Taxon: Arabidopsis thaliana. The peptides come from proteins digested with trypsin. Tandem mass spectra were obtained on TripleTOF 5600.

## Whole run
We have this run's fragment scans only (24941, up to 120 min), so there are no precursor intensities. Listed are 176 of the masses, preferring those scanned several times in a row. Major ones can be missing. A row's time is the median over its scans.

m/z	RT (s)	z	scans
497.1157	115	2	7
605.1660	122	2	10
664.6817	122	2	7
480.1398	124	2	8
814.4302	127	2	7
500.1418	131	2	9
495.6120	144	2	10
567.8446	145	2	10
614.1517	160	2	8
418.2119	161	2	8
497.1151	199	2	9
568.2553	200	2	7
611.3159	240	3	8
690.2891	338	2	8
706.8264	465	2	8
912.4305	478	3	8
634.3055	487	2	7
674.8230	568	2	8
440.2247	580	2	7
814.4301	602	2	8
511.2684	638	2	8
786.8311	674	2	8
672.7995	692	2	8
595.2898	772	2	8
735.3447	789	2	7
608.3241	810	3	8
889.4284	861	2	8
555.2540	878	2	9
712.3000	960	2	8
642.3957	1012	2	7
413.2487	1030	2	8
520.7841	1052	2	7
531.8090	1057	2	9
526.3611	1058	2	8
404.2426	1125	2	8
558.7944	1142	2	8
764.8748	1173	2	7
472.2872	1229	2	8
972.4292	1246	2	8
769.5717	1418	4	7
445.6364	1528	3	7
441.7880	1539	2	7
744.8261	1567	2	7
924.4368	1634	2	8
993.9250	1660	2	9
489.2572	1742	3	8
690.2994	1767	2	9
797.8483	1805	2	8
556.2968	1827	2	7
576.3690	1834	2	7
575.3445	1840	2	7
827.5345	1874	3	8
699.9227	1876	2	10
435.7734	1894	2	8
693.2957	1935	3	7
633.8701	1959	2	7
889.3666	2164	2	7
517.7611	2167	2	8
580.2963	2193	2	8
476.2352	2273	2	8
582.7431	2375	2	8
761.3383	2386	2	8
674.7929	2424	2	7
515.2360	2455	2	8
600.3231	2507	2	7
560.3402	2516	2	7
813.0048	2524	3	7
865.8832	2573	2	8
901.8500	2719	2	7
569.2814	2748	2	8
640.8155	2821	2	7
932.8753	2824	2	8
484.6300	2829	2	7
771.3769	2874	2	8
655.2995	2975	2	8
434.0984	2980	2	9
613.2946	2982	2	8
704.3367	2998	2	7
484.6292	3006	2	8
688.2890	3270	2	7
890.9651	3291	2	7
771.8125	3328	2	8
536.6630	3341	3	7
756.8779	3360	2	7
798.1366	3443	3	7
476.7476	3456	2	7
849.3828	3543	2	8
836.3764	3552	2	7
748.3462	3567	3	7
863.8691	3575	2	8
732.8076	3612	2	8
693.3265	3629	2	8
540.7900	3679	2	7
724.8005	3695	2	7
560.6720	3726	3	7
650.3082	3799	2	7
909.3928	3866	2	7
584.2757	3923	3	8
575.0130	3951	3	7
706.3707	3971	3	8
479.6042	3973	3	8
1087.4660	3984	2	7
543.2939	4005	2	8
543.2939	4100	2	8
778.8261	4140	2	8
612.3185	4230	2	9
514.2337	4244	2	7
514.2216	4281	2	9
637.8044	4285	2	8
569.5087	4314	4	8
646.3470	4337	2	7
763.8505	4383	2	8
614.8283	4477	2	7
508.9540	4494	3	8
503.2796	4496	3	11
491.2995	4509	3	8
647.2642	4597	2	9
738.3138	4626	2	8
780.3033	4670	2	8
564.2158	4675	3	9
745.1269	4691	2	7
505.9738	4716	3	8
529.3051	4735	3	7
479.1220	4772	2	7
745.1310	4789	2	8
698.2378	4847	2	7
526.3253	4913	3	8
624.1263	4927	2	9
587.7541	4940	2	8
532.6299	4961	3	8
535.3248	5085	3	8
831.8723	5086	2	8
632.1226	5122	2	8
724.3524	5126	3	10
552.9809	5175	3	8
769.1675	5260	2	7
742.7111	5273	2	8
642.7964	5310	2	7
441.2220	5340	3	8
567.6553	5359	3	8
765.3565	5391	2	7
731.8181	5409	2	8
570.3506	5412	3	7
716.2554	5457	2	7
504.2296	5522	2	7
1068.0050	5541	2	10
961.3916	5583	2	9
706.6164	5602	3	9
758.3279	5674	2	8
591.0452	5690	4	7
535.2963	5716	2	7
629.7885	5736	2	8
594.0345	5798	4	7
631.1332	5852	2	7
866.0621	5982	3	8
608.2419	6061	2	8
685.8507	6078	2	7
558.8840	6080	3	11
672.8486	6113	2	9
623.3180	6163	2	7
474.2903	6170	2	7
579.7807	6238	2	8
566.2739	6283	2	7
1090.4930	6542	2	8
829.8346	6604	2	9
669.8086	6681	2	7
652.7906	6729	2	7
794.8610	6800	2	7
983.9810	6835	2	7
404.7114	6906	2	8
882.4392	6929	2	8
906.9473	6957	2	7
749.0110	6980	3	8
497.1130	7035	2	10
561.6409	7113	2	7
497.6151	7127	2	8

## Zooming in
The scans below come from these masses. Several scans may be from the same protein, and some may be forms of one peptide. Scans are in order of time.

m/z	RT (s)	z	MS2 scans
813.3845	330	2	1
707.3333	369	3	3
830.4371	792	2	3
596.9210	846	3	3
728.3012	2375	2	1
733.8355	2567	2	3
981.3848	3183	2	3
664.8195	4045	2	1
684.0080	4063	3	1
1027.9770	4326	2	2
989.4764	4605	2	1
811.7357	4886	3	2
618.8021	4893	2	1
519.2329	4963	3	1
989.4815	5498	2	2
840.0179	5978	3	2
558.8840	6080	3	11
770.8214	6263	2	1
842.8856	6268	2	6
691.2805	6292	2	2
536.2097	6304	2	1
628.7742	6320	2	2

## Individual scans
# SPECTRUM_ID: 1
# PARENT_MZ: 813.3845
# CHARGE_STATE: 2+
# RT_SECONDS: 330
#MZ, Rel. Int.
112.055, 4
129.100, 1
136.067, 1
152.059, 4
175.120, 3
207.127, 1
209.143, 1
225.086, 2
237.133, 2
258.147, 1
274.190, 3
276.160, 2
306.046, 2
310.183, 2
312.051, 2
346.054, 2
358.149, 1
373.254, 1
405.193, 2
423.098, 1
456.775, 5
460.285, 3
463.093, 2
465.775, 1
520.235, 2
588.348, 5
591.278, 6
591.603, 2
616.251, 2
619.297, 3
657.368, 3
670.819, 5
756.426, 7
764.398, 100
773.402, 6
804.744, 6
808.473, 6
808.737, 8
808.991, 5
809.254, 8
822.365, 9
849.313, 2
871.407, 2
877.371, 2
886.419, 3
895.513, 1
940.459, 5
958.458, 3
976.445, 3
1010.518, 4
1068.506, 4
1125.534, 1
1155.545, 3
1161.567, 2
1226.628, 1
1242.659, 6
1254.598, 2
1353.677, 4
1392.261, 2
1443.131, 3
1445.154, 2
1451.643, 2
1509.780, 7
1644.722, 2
Interpretation: LGDSQDRVS(ph)QSVVR (98%)
From: Uncharacterized protein (AN1_LOCUS1855, A0A654EBN1)
Fragment assignments: 764.398 prec-H3PO4++, 756.426 y7-H3PO4, 1242.659 y11-H3PO4, 456.775 y8-H3PO4++, 670.819 y11++, 940.459 b9-H3PO4, 588.348 y5, 1010.518 y8, 1353.677 b13-H3PO4, 1068.506 b10-H3PO4, 1155.545 b11-H3PO4, 274.190 y2, 175.120 y1, 460.285 y4, 657.368 y6-H3PO4, 616.251 b6, 1451.643 b13, 1254.598 b12-H3PO4, 1125.534 y9, 258.147 a3, 373.254 y3

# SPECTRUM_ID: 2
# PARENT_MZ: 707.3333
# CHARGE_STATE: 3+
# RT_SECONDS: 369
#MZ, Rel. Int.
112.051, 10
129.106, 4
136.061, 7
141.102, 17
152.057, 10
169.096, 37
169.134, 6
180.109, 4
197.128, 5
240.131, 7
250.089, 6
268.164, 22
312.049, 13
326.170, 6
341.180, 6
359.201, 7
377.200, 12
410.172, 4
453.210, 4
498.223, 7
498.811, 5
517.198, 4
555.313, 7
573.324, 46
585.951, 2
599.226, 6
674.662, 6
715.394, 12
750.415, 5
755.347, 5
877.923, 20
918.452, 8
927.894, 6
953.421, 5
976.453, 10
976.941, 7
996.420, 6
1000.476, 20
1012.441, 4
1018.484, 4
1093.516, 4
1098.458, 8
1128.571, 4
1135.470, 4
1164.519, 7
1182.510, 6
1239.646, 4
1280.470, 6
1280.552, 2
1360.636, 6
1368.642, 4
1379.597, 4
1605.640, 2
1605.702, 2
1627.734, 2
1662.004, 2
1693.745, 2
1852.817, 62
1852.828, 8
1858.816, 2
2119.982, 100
Interpretation: PAVPAAEEEKSS(ph)EAAPVETK (55%); else PAVPAAEEEKS(ph)SEAAPVETK (30%)
The peaks do not settle the modification site.
From: Patellin-1 (PATL1, Q56WK6)
Fragment assignments (best match): 1852.817 y17, 573.324 y5, 169.096 b2, 268.164 b3, 877.923 y17-H3PO4++, 1000.476 y10-H3PO4, 141.102 a2, 377.200 y3, 715.394 y7, 976.453 y18++, 1098.458 y10, 555.313 y5-H2O, 240.131 int. PAA, 169.134 int. VP-CO, 326.170 int. PVE, 674.662 prec-H3PO4+++, 927.894 b18-H2O++, 197.128 int. VP, 1128.571 y11-H3PO4

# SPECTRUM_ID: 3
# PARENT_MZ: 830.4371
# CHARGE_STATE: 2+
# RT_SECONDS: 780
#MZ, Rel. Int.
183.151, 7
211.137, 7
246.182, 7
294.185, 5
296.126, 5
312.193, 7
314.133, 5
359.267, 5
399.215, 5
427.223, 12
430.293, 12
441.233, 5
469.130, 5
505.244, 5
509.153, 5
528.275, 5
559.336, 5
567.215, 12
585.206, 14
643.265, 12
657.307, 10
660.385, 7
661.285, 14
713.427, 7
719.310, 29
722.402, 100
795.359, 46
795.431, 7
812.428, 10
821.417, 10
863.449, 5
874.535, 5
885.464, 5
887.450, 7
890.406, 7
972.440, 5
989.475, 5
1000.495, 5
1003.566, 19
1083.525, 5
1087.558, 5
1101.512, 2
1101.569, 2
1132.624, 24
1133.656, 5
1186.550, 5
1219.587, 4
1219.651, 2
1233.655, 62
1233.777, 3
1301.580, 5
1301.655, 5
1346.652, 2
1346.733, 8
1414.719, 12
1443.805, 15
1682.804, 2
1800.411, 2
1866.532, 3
Interpretation: DTPLTEETITEAIVK (99%)
From: Patellin-1 (PATL1, Q56WK6)
Fragment assignments: 722.402 y13++, 1233.655 y11, 1132.624 y10, 1003.566 y9, 1443.805 y13, 427.223 b4, 1414.719 b13, 657.307 b6, 821.417 prec-H2O++, 1346.733 y12, 246.182 y2, 312.193 int. TPL, 660.385 y6, 296.126 b3-H2O, 314.133 b3, 359.267 y3, 441.233 int. PLTE, 528.275 b5, 559.336 y5, 874.535 y8, 1000.495 b9, 1083.525 b10-H2O, 1101.512 b10

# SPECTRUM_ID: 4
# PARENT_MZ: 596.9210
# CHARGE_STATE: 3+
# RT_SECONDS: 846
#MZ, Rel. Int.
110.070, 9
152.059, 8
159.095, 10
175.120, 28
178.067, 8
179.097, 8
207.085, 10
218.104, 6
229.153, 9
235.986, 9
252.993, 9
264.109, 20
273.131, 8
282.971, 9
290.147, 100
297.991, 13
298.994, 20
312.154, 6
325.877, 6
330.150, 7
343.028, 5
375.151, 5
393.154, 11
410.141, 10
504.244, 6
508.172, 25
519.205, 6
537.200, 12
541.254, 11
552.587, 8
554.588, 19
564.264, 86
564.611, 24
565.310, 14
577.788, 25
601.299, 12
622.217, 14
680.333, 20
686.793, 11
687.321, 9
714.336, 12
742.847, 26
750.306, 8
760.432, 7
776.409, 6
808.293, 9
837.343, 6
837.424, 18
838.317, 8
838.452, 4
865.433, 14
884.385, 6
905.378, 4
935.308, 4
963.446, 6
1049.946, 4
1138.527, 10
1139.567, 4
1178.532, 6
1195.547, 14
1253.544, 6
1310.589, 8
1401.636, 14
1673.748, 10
Interpretation: S(ph)HGTGDNWPRPVDDR (99%)
From: Eukaryotic translation initiation factor 4B2 (EIF4B2, Q9SAD7)
Fragment assignments: 290.147 y2, 564.264 prec-H3PO4+++, 175.120 y1, 742.847 y13++, 508.172 b9-NH3++, 577.788 y9++, 264.109 b3-H3PO4, 837.424 y7-NH3, 565.310 int. PRPVD, 1401.636 b13-H3PO4, 537.200 b6-H3PO4, 601.299 y5, 714.336 y12++, 541.254 y14+++, 207.085 b2-H3PO4, 110.070 Imm-H, 750.306 b13++, 312.154 int. PVD, 504.244 y4, 837.343 b8-H3PO4, 935.308 b8

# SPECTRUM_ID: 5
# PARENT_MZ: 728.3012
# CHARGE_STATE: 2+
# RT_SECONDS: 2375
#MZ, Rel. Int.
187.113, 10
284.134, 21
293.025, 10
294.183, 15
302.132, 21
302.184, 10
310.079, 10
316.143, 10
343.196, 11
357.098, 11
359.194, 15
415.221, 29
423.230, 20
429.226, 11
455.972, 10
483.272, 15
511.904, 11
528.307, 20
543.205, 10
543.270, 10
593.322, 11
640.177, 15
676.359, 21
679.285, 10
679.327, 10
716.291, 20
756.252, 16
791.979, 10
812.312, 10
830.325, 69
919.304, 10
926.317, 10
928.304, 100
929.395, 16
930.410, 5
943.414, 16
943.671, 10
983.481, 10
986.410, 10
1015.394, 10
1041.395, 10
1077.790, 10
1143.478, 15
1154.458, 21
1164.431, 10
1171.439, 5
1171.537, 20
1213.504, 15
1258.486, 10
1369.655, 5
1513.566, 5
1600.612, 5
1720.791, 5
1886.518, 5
Interpretation: VSDLLGDDDS(ph)PSR (75%); else VSDLLGDDDSPS(ph)R (20%)
The peaks do not settle the modification site.
From: Ankyrin repeat family protein (At1g04780, Q8GXW8)
Fragment assignments (best match): 928.304 y8, 830.325 y8-H3PO4, 415.221 b4, 302.132 b3, 1154.458 y10, 528.307 b5, 1171.537 y11-H3PO4, 756.252 y6, 943.414 y9-H3PO4, 679.327 prec-H3PO4++, 1041.395 y9, 930.410 b9

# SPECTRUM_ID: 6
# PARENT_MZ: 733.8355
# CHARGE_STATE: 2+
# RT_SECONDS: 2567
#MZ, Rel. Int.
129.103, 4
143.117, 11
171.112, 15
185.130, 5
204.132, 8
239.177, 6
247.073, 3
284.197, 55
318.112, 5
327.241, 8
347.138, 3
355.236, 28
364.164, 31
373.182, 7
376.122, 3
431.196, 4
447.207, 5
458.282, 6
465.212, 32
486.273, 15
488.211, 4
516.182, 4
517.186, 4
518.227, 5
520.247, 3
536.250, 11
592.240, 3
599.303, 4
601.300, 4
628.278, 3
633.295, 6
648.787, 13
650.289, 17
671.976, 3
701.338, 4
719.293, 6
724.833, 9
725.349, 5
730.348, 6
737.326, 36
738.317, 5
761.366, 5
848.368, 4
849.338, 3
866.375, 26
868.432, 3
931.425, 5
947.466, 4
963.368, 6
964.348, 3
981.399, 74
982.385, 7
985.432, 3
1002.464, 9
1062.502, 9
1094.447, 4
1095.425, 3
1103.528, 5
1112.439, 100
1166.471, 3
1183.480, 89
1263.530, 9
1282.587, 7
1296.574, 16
Interpretation: GILAMDESNATC(cam)GK (99%)
From: Fructose-bisphosphate aldolase 2, chloroplastic (FBA2, Q944G9)
Fragment assignments: 1112.439 y10, 1183.480 y11, 981.399 y9, 284.197 b3, 737.326 y7, 465.212 y4, 364.164 y3, 355.236 b4, 866.375 y8, 650.289 y6, 1296.574 y12, 171.112 b2, 486.273 b5, 648.787 y12++, 536.250 y5, 143.117 a2, 1002.464 b10, 724.833 prec-H2O++, 1263.530 b12, 204.132 y2, 327.241 a4, 458.282 a5, 730.348 b7, 963.368 y9-H2O, 931.425 b9, 185.130 int. LA, 447.207 y4-H2O, 318.112 int. AMD, 848.368 y8-H2O, 129.103 y1-H2O, 601.300 b6, 431.196 int. LAMD, 1095.425 y10-NH3, 247.073 int. MD, 347.138 y3-NH3, 592.240 y11++, 849.338 y8-NH3, 985.432 b10-NH3

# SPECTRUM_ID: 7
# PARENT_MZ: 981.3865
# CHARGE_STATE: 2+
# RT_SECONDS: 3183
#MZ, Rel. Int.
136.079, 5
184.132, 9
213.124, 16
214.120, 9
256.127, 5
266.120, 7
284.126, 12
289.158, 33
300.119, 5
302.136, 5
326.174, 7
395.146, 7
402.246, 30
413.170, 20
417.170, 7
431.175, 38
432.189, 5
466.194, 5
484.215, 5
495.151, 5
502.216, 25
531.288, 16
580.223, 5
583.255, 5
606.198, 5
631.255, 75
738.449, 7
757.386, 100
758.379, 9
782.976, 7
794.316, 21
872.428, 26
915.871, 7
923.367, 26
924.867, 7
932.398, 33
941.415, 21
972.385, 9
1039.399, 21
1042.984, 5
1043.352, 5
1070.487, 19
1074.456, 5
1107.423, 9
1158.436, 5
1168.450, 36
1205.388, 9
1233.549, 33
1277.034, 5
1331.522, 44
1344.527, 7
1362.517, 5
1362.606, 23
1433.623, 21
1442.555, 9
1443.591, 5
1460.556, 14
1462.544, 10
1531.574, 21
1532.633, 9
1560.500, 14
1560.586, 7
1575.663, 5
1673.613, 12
Interpretation: (ac)-ATSEAEYES(ph)DPEELNR (99%)
From: Btz domain-containing protein (C24_LOCUS1577, A0A5S9UHV7)
Fragment assignments: 757.386 y6, 631.255 b6, 1331.522 y10, 431.175 b4, 1168.450 y9, 932.398 prec-H3PO4++, 289.158 y2, 1233.549 y10-H3PO4, 402.246 y3, 923.367 b8, 872.428 y7, 502.216 b5, 1362.606 y11-H3PO4, 794.316 b7, 1433.623 y12-H3PO4, 941.415 y8-H3PO4, 1039.399 y8, 1531.574 y12, 413.170 b4-H2O, 1070.487 y9-H3PO4, 531.288 y4, 1460.556 y11, 1560.500 b13, 284.126 b3-H2O, 1673.613 b14, 1462.544 b13-H3PO4, 972.385 prec-H2O++, 1107.423 b10-H3PO4, 1205.388 b10, 1442.555 y11-H2O, 915.871 y15-H2O++, 924.867 y15++, 1575.663 b14-H3PO4, 302.136 b3

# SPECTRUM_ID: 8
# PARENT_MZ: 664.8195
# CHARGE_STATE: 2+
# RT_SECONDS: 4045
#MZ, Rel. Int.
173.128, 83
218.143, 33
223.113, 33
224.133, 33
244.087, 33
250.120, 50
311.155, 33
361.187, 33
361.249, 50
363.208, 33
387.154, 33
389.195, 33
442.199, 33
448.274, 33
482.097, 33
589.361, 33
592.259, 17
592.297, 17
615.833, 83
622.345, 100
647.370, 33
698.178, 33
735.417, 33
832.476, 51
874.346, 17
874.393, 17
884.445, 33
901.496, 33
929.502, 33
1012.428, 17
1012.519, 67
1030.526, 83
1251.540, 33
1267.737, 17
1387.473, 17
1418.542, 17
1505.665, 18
Interpretation: SIES(ph)PLSSSTLK (95%)
From: Beta-amylase 8 (BAM8, Q9FH80)
Fragment assignments: 622.345 y6, 1030.526 y10-H3PO4, 173.128 a2, 615.833 prec-H3PO4++, 832.476 y8, 361.249 y3, 448.274 y4, 735.417 y7, 901.496 y9-H3PO4

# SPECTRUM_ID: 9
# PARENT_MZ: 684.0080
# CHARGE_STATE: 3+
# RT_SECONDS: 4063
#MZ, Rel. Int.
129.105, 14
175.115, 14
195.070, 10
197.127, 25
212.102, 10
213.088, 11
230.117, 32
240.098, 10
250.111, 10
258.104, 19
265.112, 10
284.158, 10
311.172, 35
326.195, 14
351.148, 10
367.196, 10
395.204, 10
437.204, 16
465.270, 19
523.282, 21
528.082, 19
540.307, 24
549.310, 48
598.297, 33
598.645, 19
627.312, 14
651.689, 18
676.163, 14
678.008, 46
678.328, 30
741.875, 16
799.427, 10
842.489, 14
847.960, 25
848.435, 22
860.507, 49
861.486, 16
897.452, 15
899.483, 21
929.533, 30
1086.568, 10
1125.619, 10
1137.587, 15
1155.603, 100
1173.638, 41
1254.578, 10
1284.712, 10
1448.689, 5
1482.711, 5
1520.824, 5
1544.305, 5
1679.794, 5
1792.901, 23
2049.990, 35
Interpretation: QEPVNTKPES(ph)PTLVFQR (90%)
From: Transcription factor TCP10 (TCP10, O82277)
Fragment assignments: 1155.603 y10-H3PO4, 860.507 y7, 549.310 y4, 678.008 prec-H2O+++, 311.172 int. PVN, 230.117 a2, 678.328 prec-NH3+++, 929.533 y8-H3PO4, 847.960 y15-H3PO4++, 1792.901 y15, 848.435 y14++, 258.104 b2, 465.270 y8-H3PO4++, 437.204 b4-NH3, 741.875 y12++, 627.312 y10++, 842.489 y7-H2O, 240.098 b2-H2O, 799.427 y14-H3PO4++, 1482.711 y12

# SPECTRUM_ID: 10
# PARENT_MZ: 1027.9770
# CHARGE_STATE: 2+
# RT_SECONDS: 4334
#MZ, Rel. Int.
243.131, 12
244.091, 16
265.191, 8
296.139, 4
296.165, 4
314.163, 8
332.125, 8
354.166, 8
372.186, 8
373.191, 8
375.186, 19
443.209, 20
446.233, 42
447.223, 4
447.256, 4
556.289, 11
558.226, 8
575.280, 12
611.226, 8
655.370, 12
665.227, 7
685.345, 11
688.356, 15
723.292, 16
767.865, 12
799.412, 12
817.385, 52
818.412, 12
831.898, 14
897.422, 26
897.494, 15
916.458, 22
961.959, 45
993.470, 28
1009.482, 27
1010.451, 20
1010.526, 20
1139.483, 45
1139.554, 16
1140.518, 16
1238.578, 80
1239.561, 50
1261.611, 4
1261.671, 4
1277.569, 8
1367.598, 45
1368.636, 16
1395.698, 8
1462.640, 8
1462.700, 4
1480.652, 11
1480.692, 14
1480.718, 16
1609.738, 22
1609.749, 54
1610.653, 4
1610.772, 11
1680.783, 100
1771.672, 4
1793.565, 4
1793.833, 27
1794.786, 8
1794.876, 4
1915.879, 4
Interpretation: DSNDGSEHALLVELEALEN (90%)
From: Glutathione S-transferase DHAR1, mitochondrial (DHAR1, Q9FWR4)
Fragment assignments: 1680.783 b16, 1238.578 b12, 817.385 y7, 961.959 b18++, 1139.483 b11, 1367.598 b13, 446.233 y4, 1793.833 b17, 897.422 b17++, 916.458 y8, 1609.738 b15, 375.186 y3, 244.091 y2-H2O, 688.356 y6, 831.898 b16-H2O++, 1480.692 b14, 243.131 int. EL, 1462.700 b14-H2O

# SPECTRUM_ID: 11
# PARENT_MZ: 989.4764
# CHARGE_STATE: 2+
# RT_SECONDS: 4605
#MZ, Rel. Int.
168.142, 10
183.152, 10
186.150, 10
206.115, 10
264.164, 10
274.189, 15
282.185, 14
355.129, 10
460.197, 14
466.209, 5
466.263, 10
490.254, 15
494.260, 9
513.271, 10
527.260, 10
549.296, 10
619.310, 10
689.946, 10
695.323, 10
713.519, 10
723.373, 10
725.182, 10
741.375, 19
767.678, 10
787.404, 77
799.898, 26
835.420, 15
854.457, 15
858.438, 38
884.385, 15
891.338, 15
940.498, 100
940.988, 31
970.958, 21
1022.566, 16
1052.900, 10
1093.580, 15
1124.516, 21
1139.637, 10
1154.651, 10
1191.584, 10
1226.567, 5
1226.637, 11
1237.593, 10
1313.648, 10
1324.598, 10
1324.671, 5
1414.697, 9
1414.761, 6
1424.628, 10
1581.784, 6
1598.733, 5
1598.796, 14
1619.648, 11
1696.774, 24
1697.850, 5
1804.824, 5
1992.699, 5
Interpretation: PLAPSTSSLS(ph)VAPAESEVR (99%)
From: Uncharacterized protein F15D2.27 (F15D2.27, Q9C7R5)
Fragment assignments: 940.498 prec-H3PO4++, 787.404 y7, 858.438 y8, 799.898 y16-H3PO4++, 1696.774 y16, 1124.516 y10, 741.375 b8, 1022.566 b11-H3PO4, 274.189 y2, 490.254 y4, 835.420 y17-H3PO4++, 854.457 b9, 1093.580 b12-H3PO4, 1598.796 y16-H3PO4, 282.185 b3, 1226.637 y12-H3PO4, 1313.648 y13-H3PO4, 183.152 a2, 466.263 b5, 549.296 b6-H2O, 619.310 y5, 723.373 b8-H2O, 1191.584 b12, 1237.593 y11, 1324.598 y12, 1414.697 y14-H3PO4

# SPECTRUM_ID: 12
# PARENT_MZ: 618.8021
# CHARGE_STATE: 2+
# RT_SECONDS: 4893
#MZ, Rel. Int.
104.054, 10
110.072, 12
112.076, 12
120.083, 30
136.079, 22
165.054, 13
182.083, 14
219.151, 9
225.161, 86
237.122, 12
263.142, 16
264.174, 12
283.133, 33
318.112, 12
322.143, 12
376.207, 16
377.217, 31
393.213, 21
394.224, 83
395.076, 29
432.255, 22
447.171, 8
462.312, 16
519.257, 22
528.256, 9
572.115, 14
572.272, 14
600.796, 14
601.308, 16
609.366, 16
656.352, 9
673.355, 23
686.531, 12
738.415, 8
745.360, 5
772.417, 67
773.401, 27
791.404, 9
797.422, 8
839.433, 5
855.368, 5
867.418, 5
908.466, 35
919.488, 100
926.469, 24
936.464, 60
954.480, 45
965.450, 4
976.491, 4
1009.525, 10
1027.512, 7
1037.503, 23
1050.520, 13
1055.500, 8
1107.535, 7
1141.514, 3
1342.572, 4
Interpretation: EGMFVK(me3)GYTY (90%)
From: Fructose-bisphosphate aldolase 2, chloroplastic (FBA2, Q944G9) (or a close relative)
Fragment assignments: 919.488 y7, 772.417 y6, 936.464 b8-H2O, 954.480 b8, 283.133 y2, 120.083 Imm-F, 773.401 b7-H2O, 1037.503 b9-H2O, 673.355 y5, 519.257 b9-H2O++, 182.083 y1, 1050.520 y8, 318.112 b3, 104.054 Imm-M, 528.256 b9++, 791.404 b7, 447.171 b4-H2O, 1107.535 y9

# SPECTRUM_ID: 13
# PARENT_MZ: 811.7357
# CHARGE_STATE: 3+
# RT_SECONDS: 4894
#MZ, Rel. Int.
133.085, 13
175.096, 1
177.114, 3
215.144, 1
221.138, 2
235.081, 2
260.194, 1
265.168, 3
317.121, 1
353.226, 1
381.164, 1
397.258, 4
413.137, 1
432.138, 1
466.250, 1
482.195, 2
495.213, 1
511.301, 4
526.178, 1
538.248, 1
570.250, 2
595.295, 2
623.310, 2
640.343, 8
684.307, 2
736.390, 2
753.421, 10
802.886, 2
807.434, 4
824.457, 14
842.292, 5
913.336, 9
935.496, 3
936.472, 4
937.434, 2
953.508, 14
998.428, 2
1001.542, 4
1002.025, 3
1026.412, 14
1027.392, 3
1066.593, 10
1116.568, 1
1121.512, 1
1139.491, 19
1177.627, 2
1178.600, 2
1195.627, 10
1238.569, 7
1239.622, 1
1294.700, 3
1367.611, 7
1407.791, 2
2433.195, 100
Relative to scan 10, this peptide measures about 378.25 Da heavier. Shared peaks include scan 10's b11, b12 and b13. Moved by the same mass: scan 10's y3 to 753.421 (y6 here), y6 to 1066.593 (y9 here), y7 to 1195.627 (y10 here), y8 to 1294.700 (y11 here).
Interpretation: DSNDGSEHALLVELEALENHLK (99%)
From: Glutathione S-transferase DHAR1, mitochondrial (DHAR1, Q9FWR4)
Fragment assignments: 2433.195 prec, 1139.491 b11, 953.508 y8, 1026.412 b10, 824.457 y7, 1066.593 y9, 753.421 y6, 1195.627 y10, 913.336 b9, 640.343 y5, 1238.569 b12, 1367.611 b13, 842.292 b8, 511.301 y4, 1001.542 y18++, 807.434 y7-NH3, 397.258 y3, 936.472 y8-NH3, 935.496 y8-H2O, 1294.700 y11, 1178.600 y10-NH3, 1407.791 y12, 570.250 b11++, 736.390 y6-NH3, 684.307 b13++, 623.310 y5-NH3, 1177.627 y10-H2O, 260.194 y2, 432.138 b4, 413.137 b8-NH3++

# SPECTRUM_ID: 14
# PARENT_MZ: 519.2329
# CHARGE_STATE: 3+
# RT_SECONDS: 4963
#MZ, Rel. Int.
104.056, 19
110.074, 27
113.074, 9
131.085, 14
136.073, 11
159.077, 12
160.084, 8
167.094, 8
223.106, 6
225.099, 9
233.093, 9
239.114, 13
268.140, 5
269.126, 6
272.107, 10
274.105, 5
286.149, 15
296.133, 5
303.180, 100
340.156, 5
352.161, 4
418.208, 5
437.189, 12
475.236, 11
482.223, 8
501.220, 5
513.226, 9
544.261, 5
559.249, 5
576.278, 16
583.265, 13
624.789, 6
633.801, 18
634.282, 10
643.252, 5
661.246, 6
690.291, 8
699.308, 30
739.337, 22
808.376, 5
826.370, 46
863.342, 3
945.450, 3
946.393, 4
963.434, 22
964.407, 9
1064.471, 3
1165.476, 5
Interpretation: GTMTTTHSYTGDQR (99%)
From: Glyceraldehyde-3-phosphate dehydrogenase GAPA1, chloroplastic (GAPA1, P25856) (or a close relative)
Fragment assignments: 303.180 y2, 826.370 y7, 699.308 y12++, 110.074 Imm-H, 739.337 y6, 963.434 y8, 104.056 Imm-M, 633.801 y11++, 576.278 y5, 286.149 y2-NH3, 239.114 int. TH, 583.265 y10++, 159.077 b2, 475.236 y4, 272.107 b3-H2O, 225.099 int. HS, 513.226 prec-H2O+++, 690.291 y12-H2O++, 482.223 y8++, 624.789 y11-H2O++, 418.208 y3, 274.105 int. TGD, 559.249 y5-NH3, 808.376 y7-H2O, 946.393 y8-NH3, 1064.471 y9

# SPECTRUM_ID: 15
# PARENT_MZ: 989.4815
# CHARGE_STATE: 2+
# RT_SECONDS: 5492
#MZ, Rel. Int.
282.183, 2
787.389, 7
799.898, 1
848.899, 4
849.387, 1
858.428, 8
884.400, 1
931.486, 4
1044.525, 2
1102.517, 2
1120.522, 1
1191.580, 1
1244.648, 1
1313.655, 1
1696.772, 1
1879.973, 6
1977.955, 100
Interpretation: PLAPSTS(ph)SLSVAPAESEVR (50%); else PLAPS(ph)TSSLSVAPAESEVR (25%); else PLAPST(ph)SSLSVAPAESEVR (10%)
The peaks do not settle the modification site.
From: Uncharacterized protein F15D2.27 (F15D2.27, Q9C7R5)
Fragment assignments (best match): 1977.955 prec, 858.428 y8, 787.389 y7, 848.899 y16++, 1044.525 y10, 1102.517 b11-H2O, 282.183 b3, 1120.522 b11, 1313.655 y13-H3PO4, 1696.772 y16, 799.898 y16-H3PO4++, 884.400 y17++, 1244.648 y12, 1191.580 b12

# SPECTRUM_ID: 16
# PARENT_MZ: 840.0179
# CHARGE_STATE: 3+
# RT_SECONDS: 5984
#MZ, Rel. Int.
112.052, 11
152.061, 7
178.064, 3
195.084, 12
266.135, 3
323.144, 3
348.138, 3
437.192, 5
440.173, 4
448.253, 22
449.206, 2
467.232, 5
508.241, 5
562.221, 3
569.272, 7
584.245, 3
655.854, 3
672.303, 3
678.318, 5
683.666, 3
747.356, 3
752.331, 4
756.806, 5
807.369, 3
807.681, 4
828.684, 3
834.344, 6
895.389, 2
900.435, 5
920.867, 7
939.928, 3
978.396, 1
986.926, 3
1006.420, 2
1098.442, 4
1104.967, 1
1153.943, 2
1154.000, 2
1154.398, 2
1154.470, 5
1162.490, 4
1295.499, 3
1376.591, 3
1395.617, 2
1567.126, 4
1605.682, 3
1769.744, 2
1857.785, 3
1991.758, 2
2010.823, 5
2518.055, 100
Interpretation: GHQNAAVSENQNHDDGAASS(ph)PGFK (70%); else GHQNAAVSENQNHDDGAAS(ph)SPGFK (15%); else GHQNAAVS(ph)ENQNHDDGAASSPGFK (5%)
The peaks do not settle the modification site.
From: 4-hydroxyphenylpyruvate dioxygenase (HPD, P93836)
Fragment assignments (best match): 448.253 y4, 195.084 b2, 920.867 y17++, 834.344 prec-NH3+++, 437.192 b4, 2010.823 y19, 1162.490 y22++, 1098.442 y21++, 323.144 b3, 747.356 b8-H2O, 807.369 prec-H3PO4+++, 986.926 b20-H3PO4++

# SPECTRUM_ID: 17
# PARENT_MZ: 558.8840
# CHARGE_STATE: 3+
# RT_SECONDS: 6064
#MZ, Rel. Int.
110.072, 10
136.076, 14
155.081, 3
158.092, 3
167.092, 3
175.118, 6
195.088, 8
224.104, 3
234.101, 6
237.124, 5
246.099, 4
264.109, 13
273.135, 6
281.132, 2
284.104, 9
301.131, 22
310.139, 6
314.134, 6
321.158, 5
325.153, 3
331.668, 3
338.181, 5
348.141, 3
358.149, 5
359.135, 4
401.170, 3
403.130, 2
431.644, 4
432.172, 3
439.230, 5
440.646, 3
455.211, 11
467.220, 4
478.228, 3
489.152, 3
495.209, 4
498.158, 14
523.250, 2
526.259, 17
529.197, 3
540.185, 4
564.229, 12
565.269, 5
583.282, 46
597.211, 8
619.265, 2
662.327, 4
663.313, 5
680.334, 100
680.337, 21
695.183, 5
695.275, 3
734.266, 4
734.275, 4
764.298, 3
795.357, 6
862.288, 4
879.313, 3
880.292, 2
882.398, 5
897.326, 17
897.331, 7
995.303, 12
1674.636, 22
Interpretation: YHGHS(ph)MSDPGSTYR (99%)
From: Pyruvate dehydrogenase E1 component subunit alpha-2, mitochondrial (IAR4, Q8H1Y0) (or a close relative)
Fragment assignments: 583.282 y5, 1674.636 prec, 301.131 b2, 680.337 y6, 526.259 y4, 498.158 b8++, 136.076 Imm-Y, 995.303 b8, 564.229 b5-H3PO4, 110.072 Imm-H, 195.088 int. HG, 897.331 b8-H3PO4, 273.135 a2, 795.357 y7, 175.118 y1, 439.230 y3, 321.158 y2-NH3, 882.398 y8, 663.313 y6-NH3, 338.181 y2, 565.269 y5-H2O, 358.149 b3, 495.209 b4, 662.327 y6-H2O, 431.644 b7-H2O++, 158.092 y1-NH3, 695.275 b6-H3PO4, 489.152 b8-H2O++, 348.141 b6-H3PO4++, 155.081 int. PG, 331.668 y6-H2O++, 440.646 b7++, 167.092 int. HG-CO, 880.292 b7

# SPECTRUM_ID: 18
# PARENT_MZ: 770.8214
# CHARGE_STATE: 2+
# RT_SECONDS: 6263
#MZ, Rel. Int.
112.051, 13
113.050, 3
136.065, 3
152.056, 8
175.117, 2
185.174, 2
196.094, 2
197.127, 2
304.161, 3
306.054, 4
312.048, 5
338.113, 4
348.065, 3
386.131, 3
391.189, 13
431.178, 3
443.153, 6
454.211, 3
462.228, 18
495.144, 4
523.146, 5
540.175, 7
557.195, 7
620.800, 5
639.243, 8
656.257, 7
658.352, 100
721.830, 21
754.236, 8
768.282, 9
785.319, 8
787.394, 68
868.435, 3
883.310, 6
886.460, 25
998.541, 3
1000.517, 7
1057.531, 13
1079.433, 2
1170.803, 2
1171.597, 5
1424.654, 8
Interpretation: SDS(ph)NGNVEPVASER (70%); else S(ph)DSNGNVEPVASER (20%)
The peaks do not settle the modification site.
From: Protein kinase superfamily protein (At4g24100, A0A1P8B4A5)
Fragment assignments (best match): 658.352 y6, 787.394 y7, 886.460 y8, 721.830 prec-H3PO4++, 462.228 y4, 391.189 y3, 1057.531 y10, 754.236 b7, 785.319 b8-H3PO4, 1000.517 y9, 656.257 b7-H3PO4, 557.195 b6-H3PO4, 443.153 b5-H3PO4, 620.800 y12-H3PO4++, 304.161 y2, 386.131 b4-H3PO4, 868.435 y8-H2O, 175.117 y1, 197.127 int. PV

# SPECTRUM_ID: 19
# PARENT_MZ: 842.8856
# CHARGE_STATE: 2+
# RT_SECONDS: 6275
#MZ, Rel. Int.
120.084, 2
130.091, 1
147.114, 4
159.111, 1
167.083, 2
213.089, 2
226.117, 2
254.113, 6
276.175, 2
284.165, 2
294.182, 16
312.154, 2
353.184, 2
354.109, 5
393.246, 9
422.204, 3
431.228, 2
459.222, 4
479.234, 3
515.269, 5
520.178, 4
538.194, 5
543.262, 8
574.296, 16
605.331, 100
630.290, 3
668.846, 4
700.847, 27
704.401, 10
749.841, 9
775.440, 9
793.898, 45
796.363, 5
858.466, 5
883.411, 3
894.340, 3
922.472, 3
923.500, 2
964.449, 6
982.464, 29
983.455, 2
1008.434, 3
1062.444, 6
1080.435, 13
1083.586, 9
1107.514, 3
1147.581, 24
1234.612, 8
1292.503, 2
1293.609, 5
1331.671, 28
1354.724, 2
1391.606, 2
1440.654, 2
Interpretation: SVS(ph)PSPQM(ox)AVPDVFK (99%)
From: hypothetical protein (At5g58950, A0A178UNT9)
Fragment assignments: 605.331 y5, 793.898 prec-H3PO4++, 982.464 b10-H3PO4, 1331.671 y12, 700.847 y13-H3PO4++, 1147.581 y10, 294.182 y2, 574.296 y10++, 1080.435 b10, 704.401 y6, 393.246 y3, 1083.586 y10-CH4SO, 749.841 y13++, 775.440 y7, 543.262 int. PQM(ox)AV, 1234.612 y11, 1062.444 b10-H2O, 354.109 b3, 1293.609 b13-H3PO4, 538.194 b5, 147.114 y1, 459.222 int. PDVF, 520.178 b5-H2O, 922.472 y8, 883.411 b9-H3PO4, 226.117 int. PQ, 312.154 int. VPD, 213.089 int. PD, 353.184 b4-H3PO4, 1292.503 b12, 1391.606 b13, 159.111 a2

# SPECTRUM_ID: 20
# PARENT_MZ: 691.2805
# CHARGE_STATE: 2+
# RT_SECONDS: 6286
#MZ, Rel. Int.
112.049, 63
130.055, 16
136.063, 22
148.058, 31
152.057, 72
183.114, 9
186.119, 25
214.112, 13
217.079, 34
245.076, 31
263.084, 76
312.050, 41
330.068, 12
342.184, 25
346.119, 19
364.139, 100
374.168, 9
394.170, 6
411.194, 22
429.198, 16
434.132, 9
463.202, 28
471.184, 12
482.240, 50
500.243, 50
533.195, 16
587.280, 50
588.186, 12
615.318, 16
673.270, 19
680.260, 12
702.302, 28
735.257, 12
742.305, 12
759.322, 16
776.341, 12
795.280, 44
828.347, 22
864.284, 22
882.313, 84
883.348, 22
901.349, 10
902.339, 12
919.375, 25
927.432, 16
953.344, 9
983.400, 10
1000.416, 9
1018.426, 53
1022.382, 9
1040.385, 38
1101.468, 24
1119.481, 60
Interpretation: NVQSASDGC(cam)VTDE (99%)
From: Dihydroxy-acid dehydratase, chloroplastic (DHAD, Q9LIR4)
Fragment assignments: 364.139 y3, 882.313 y8, 263.084 y2, 1119.481 b11, 1018.426 b10, 482.240 b5-H2O, 500.243 b5, 587.280 b6, 795.280 y7, 1040.385 y10, 148.058 y1, 245.076 y2-H2O, 463.202 y4, 702.302 b7, 919.375 b9, 1101.468 b11-H2O, 411.194 b4-H2O, 346.119 y3-H2O, 759.322 b8, 680.260 y6, 742.305 b8-NH3, 902.339 b9-NH3, 901.349 b9-H2O, 374.168 int. QSAS, 953.344 y9, 1000.416 b10-H2O, 1022.382 y10-H2O

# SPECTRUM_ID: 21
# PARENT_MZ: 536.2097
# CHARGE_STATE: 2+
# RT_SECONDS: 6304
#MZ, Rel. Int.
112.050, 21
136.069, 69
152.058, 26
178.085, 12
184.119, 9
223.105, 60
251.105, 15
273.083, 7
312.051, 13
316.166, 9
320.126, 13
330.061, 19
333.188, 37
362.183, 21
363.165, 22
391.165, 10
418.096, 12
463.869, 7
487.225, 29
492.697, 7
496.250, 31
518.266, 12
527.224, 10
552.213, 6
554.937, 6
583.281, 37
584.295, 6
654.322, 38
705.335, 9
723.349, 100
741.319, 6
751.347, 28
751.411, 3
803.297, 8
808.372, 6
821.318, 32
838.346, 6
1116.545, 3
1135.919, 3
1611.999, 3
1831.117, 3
Interpretation: SYS(ph)ASYGTR (99%)
From: ABC family ABC transporter, putative (DUF3511) (At5g11970, Q9LYH6)
Fragment assignments: 723.349 y7-H3PO4, 223.105 a2, 654.322 y6, 583.281 y5, 333.188 y3, 821.318 y7, 496.250 y4, 487.225 prec-H3PO4++, 251.105 b2, 320.126 b3-H3PO4, 418.096 b3, 391.165 b4-H3PO4, 316.166 y3-NH3, 803.297 y7-H2O, 492.697 y8++

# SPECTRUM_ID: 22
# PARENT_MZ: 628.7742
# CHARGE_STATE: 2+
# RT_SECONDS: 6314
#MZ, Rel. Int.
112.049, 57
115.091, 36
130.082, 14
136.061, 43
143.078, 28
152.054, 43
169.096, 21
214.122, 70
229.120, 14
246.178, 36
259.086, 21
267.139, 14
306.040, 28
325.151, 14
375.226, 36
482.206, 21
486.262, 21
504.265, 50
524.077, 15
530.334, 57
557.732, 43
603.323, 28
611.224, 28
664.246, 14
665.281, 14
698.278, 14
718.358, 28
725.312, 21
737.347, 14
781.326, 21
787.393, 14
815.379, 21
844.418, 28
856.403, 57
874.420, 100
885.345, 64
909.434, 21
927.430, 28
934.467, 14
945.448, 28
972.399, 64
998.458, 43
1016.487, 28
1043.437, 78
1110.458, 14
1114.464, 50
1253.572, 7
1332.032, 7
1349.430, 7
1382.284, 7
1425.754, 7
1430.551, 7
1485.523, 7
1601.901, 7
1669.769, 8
Interpretation: AAAASS(ph)DVEEVK (95%); else AAAAS(ph)SDVEEVK (5%)
The peaks do not settle the modification site.
From: Fructokinase-like 2, chloroplastic (FLN2, F4I0K2)
Fragment assignments (best match): 874.420 y8-H3PO4, 1043.437 y9, 214.122 b3, 885.345 y7, 972.399 y8, 1114.464 y10, 504.265 y4, 557.732 y10++, 246.178 y2, 375.226 y3, 1016.487 y10-H3PO4, 603.323 y5, 718.358 y6, 945.448 y9-H3PO4, 486.262 y4-H2O, 787.393 y7-H3PO4

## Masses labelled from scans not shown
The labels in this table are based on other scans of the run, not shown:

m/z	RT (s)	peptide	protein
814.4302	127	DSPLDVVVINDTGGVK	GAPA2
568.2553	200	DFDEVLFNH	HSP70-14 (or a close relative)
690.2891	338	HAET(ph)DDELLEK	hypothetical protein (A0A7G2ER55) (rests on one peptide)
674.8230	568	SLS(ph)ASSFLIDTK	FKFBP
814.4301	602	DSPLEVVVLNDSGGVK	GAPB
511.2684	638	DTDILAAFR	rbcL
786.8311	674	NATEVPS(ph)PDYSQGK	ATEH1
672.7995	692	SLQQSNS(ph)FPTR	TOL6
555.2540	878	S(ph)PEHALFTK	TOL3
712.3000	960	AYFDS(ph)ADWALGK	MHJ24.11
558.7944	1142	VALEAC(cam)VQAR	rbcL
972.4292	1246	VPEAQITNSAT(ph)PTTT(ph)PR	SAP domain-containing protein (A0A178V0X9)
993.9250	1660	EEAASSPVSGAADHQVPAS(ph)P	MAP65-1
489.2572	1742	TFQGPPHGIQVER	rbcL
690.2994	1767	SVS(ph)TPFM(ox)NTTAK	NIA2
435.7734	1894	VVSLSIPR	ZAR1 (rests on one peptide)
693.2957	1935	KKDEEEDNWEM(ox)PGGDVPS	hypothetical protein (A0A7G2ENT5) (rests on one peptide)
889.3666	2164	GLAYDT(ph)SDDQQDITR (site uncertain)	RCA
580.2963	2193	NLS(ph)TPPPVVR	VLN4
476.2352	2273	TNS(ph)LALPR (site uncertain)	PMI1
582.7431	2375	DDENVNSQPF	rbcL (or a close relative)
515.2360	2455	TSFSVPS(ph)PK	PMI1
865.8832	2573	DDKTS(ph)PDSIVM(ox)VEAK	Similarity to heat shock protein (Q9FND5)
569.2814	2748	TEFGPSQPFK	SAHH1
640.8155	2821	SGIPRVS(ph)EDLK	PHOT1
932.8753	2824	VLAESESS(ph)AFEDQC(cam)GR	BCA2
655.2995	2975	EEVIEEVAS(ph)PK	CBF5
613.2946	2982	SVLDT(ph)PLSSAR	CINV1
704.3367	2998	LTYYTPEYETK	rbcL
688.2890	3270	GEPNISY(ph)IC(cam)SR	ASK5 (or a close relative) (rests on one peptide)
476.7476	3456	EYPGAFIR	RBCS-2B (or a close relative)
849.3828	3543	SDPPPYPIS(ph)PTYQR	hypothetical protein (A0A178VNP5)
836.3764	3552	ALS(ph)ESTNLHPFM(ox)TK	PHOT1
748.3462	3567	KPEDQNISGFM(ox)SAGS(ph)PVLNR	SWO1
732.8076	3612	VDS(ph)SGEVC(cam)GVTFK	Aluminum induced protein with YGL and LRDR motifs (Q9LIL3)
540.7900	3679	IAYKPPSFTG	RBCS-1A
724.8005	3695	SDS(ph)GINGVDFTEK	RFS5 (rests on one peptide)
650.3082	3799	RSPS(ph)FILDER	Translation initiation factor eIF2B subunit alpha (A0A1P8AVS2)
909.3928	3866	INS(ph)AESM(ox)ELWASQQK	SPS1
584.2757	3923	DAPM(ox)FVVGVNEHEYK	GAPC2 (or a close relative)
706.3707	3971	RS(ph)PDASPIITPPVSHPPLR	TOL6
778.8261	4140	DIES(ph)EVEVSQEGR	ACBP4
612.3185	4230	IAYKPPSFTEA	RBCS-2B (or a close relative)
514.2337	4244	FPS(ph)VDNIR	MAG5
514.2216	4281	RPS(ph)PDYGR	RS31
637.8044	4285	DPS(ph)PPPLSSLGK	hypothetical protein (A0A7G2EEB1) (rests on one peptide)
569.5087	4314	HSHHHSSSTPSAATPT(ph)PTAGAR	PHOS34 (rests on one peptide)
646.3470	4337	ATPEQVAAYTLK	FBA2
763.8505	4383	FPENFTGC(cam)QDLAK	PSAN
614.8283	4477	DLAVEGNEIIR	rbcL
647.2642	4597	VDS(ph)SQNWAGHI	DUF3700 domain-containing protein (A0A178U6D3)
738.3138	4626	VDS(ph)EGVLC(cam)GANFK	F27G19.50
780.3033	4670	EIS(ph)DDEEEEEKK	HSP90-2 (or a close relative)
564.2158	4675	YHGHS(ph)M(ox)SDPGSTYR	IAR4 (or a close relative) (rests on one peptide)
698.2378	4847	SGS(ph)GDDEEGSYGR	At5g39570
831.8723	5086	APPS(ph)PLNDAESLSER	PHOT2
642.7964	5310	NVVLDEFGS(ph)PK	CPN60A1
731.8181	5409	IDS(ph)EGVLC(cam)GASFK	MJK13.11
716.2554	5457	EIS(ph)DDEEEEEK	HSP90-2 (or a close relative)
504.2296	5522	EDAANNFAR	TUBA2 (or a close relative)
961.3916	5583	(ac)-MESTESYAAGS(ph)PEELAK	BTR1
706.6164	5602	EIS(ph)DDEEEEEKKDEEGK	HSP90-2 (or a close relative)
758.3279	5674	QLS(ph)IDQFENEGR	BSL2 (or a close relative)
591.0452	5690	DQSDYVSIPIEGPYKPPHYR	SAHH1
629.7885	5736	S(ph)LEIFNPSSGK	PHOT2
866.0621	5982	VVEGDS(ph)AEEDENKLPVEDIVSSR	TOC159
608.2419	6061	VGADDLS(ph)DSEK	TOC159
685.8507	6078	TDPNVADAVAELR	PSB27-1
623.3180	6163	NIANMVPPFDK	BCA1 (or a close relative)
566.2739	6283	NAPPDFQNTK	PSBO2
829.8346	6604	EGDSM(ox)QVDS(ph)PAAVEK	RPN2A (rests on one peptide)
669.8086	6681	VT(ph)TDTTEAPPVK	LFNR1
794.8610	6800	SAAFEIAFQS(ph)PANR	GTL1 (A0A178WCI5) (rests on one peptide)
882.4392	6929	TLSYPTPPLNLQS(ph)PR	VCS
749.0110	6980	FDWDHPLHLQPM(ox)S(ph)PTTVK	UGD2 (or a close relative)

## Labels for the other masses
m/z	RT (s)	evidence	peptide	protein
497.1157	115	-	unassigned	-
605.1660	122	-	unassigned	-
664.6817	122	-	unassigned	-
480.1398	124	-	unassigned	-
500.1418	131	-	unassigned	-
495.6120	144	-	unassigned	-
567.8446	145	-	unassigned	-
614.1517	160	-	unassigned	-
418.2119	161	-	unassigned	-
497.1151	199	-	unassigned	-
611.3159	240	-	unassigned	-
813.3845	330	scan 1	LGDSQDRVS(ph)QSVVR	Uncharacterized protein (A0A654EBN1)
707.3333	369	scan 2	PAVPAAEEEKSS(ph)EAAPVETK (site uncertain)	PATL1
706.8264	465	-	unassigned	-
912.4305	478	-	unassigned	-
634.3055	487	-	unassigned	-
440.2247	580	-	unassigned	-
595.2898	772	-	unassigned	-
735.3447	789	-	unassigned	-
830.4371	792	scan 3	DTPLTEETITEAIVK	PATL1
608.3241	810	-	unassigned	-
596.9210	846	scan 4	S(ph)HGTGDNWPRPVDDR	EIF4B2
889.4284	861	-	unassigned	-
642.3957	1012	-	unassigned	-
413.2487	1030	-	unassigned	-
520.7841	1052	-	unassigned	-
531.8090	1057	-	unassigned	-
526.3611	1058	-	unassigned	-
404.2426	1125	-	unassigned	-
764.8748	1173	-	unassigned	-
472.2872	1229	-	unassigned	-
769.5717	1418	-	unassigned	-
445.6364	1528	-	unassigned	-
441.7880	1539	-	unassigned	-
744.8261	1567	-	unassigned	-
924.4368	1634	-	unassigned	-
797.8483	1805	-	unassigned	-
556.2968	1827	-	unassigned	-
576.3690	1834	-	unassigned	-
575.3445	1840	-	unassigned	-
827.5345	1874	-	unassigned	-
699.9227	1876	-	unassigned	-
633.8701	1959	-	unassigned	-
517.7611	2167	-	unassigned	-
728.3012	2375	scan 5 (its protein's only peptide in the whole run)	VSDLLGDDDS(ph)PSR (site uncertain)	Ankyrin repeat family protein (Q8GXW8) (rests on one peptide)
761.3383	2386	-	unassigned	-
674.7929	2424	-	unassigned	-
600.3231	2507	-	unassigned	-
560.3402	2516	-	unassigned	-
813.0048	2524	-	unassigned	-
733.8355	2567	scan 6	GILAMDESNATC(cam)GK	FBA2
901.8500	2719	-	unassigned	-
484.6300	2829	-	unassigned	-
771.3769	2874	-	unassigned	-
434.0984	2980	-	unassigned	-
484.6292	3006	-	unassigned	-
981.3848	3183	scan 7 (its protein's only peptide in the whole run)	(ac)-ATSEAEYES(ph)DPEELNR	Btz domain-containing protein (A0A5S9UHV7) (rests on one peptide)
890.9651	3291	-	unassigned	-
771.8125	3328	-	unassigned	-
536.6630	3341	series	probably an ethoxylated polymer, one of a series with steps of C2H4O	-
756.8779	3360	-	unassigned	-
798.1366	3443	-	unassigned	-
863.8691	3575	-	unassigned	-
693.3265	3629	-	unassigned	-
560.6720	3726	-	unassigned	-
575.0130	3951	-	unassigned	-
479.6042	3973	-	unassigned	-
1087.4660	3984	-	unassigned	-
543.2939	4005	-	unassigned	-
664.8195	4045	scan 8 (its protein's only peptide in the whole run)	SIES(ph)PLSSSTLK	BAM8 (rests on one peptide)
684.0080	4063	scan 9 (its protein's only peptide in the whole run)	QEPVNTKPES(ph)PTLVFQR	TCP10 (rests on one peptide)
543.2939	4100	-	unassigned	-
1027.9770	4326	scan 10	DSNDGSEHALLVELEALEN	DHAR1
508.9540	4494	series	probably an ethoxylated polymer, one of a series with steps of C2H4O	-
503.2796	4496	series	probably an ethoxylated polymer, one of a series with steps of C2H4O	-
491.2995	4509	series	probably an ethoxylated polymer, one of a series with steps of C2H4O	-
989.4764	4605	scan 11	PLAPSTSSLS(ph)VAPAESEVR	F15D2.27
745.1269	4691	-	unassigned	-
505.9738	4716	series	probably an ethoxylated polymer, one of a series with steps of C2H4O	-
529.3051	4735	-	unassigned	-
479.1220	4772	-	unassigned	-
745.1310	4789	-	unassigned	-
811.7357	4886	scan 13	DSNDGSEHALLVELEALENHLK	DHAR1
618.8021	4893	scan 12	EGMFVK(me3)GYTY	FBA2 (or a close relative)
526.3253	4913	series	probably an ethoxylated polymer, one of a series with steps of C2H4O	-
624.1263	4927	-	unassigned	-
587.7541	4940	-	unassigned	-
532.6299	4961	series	probably an ethoxylated polymer, one of a series with steps of C2H4O	-
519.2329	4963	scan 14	GTMTTTHSYTGDQR	GAPA1 (or a close relative)
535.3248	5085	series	probably an ethoxylated polymer, one of a series with steps of C2H4O	-
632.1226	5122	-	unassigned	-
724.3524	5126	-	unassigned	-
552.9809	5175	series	probably an ethoxylated polymer, one of a series with steps of C2H4O	-
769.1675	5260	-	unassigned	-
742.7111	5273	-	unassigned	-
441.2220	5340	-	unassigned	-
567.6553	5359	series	probably an ethoxylated polymer, one of a series with steps of C2H4O	-
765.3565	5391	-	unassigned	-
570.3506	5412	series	probably an ethoxylated polymer, one of a series with steps of C2H4O	-
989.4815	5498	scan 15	PLAPSTS(ph)SLSVAPAESEVR (site uncertain)	F15D2.27
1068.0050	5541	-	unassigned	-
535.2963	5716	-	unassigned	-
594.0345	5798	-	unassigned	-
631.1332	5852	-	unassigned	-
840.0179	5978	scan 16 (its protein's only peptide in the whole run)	GHQNAAVSENQNHDDGAASS(ph)PGFK (site uncertain)	HPD (rests on one peptide)
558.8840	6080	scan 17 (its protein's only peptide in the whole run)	YHGHS(ph)MSDPGSTYR	IAR4 (or a close relative) (rests on one peptide)
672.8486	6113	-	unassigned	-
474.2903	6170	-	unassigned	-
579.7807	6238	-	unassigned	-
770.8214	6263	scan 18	SDS(ph)NGNVEPVASER (site uncertain)	Protein kinase superfamily protein (A0A1P8B4A5)
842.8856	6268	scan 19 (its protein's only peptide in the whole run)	SVS(ph)PSPQM(ox)AVPDVFK	hypothetical protein (A0A178UNT9) (rests on one peptide)
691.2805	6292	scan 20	NVQSASDGC(cam)VTDE	DHAD
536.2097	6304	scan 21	SYS(ph)ASYGTR	ABC family ABC transporter, putative (DUF3511) (Q9LYH6)
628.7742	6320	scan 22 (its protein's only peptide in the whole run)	AAAASS(ph)DVEEVK (site uncertain)	FLN2 (rests on one peptide)
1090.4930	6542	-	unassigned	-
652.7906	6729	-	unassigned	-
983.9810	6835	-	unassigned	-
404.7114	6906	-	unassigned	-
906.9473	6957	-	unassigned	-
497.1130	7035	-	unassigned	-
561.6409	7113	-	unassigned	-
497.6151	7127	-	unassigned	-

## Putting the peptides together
- Scans 2 and 3: 2 peptides of Patellin-1 (PATL1, Q56WK6). These scans cover residues 158-177 and 466-480 of its 573 residues.
- Scans 6 and 12: 2 peptides of Fructose-bisphosphate aldolase 2, chloroplastic (FBA2, Q944G9). These scans cover residues 68-81 and 389-398 of its 398 residues. 1 of the peptides could also come from a close relative.
- Scans 10 and 13: 2 peptides of Glutathione S-transferase DHAR1, mitochondrial (DHAR1, Q9FWR4). These scans cover residues 114-135 of its 213 residues.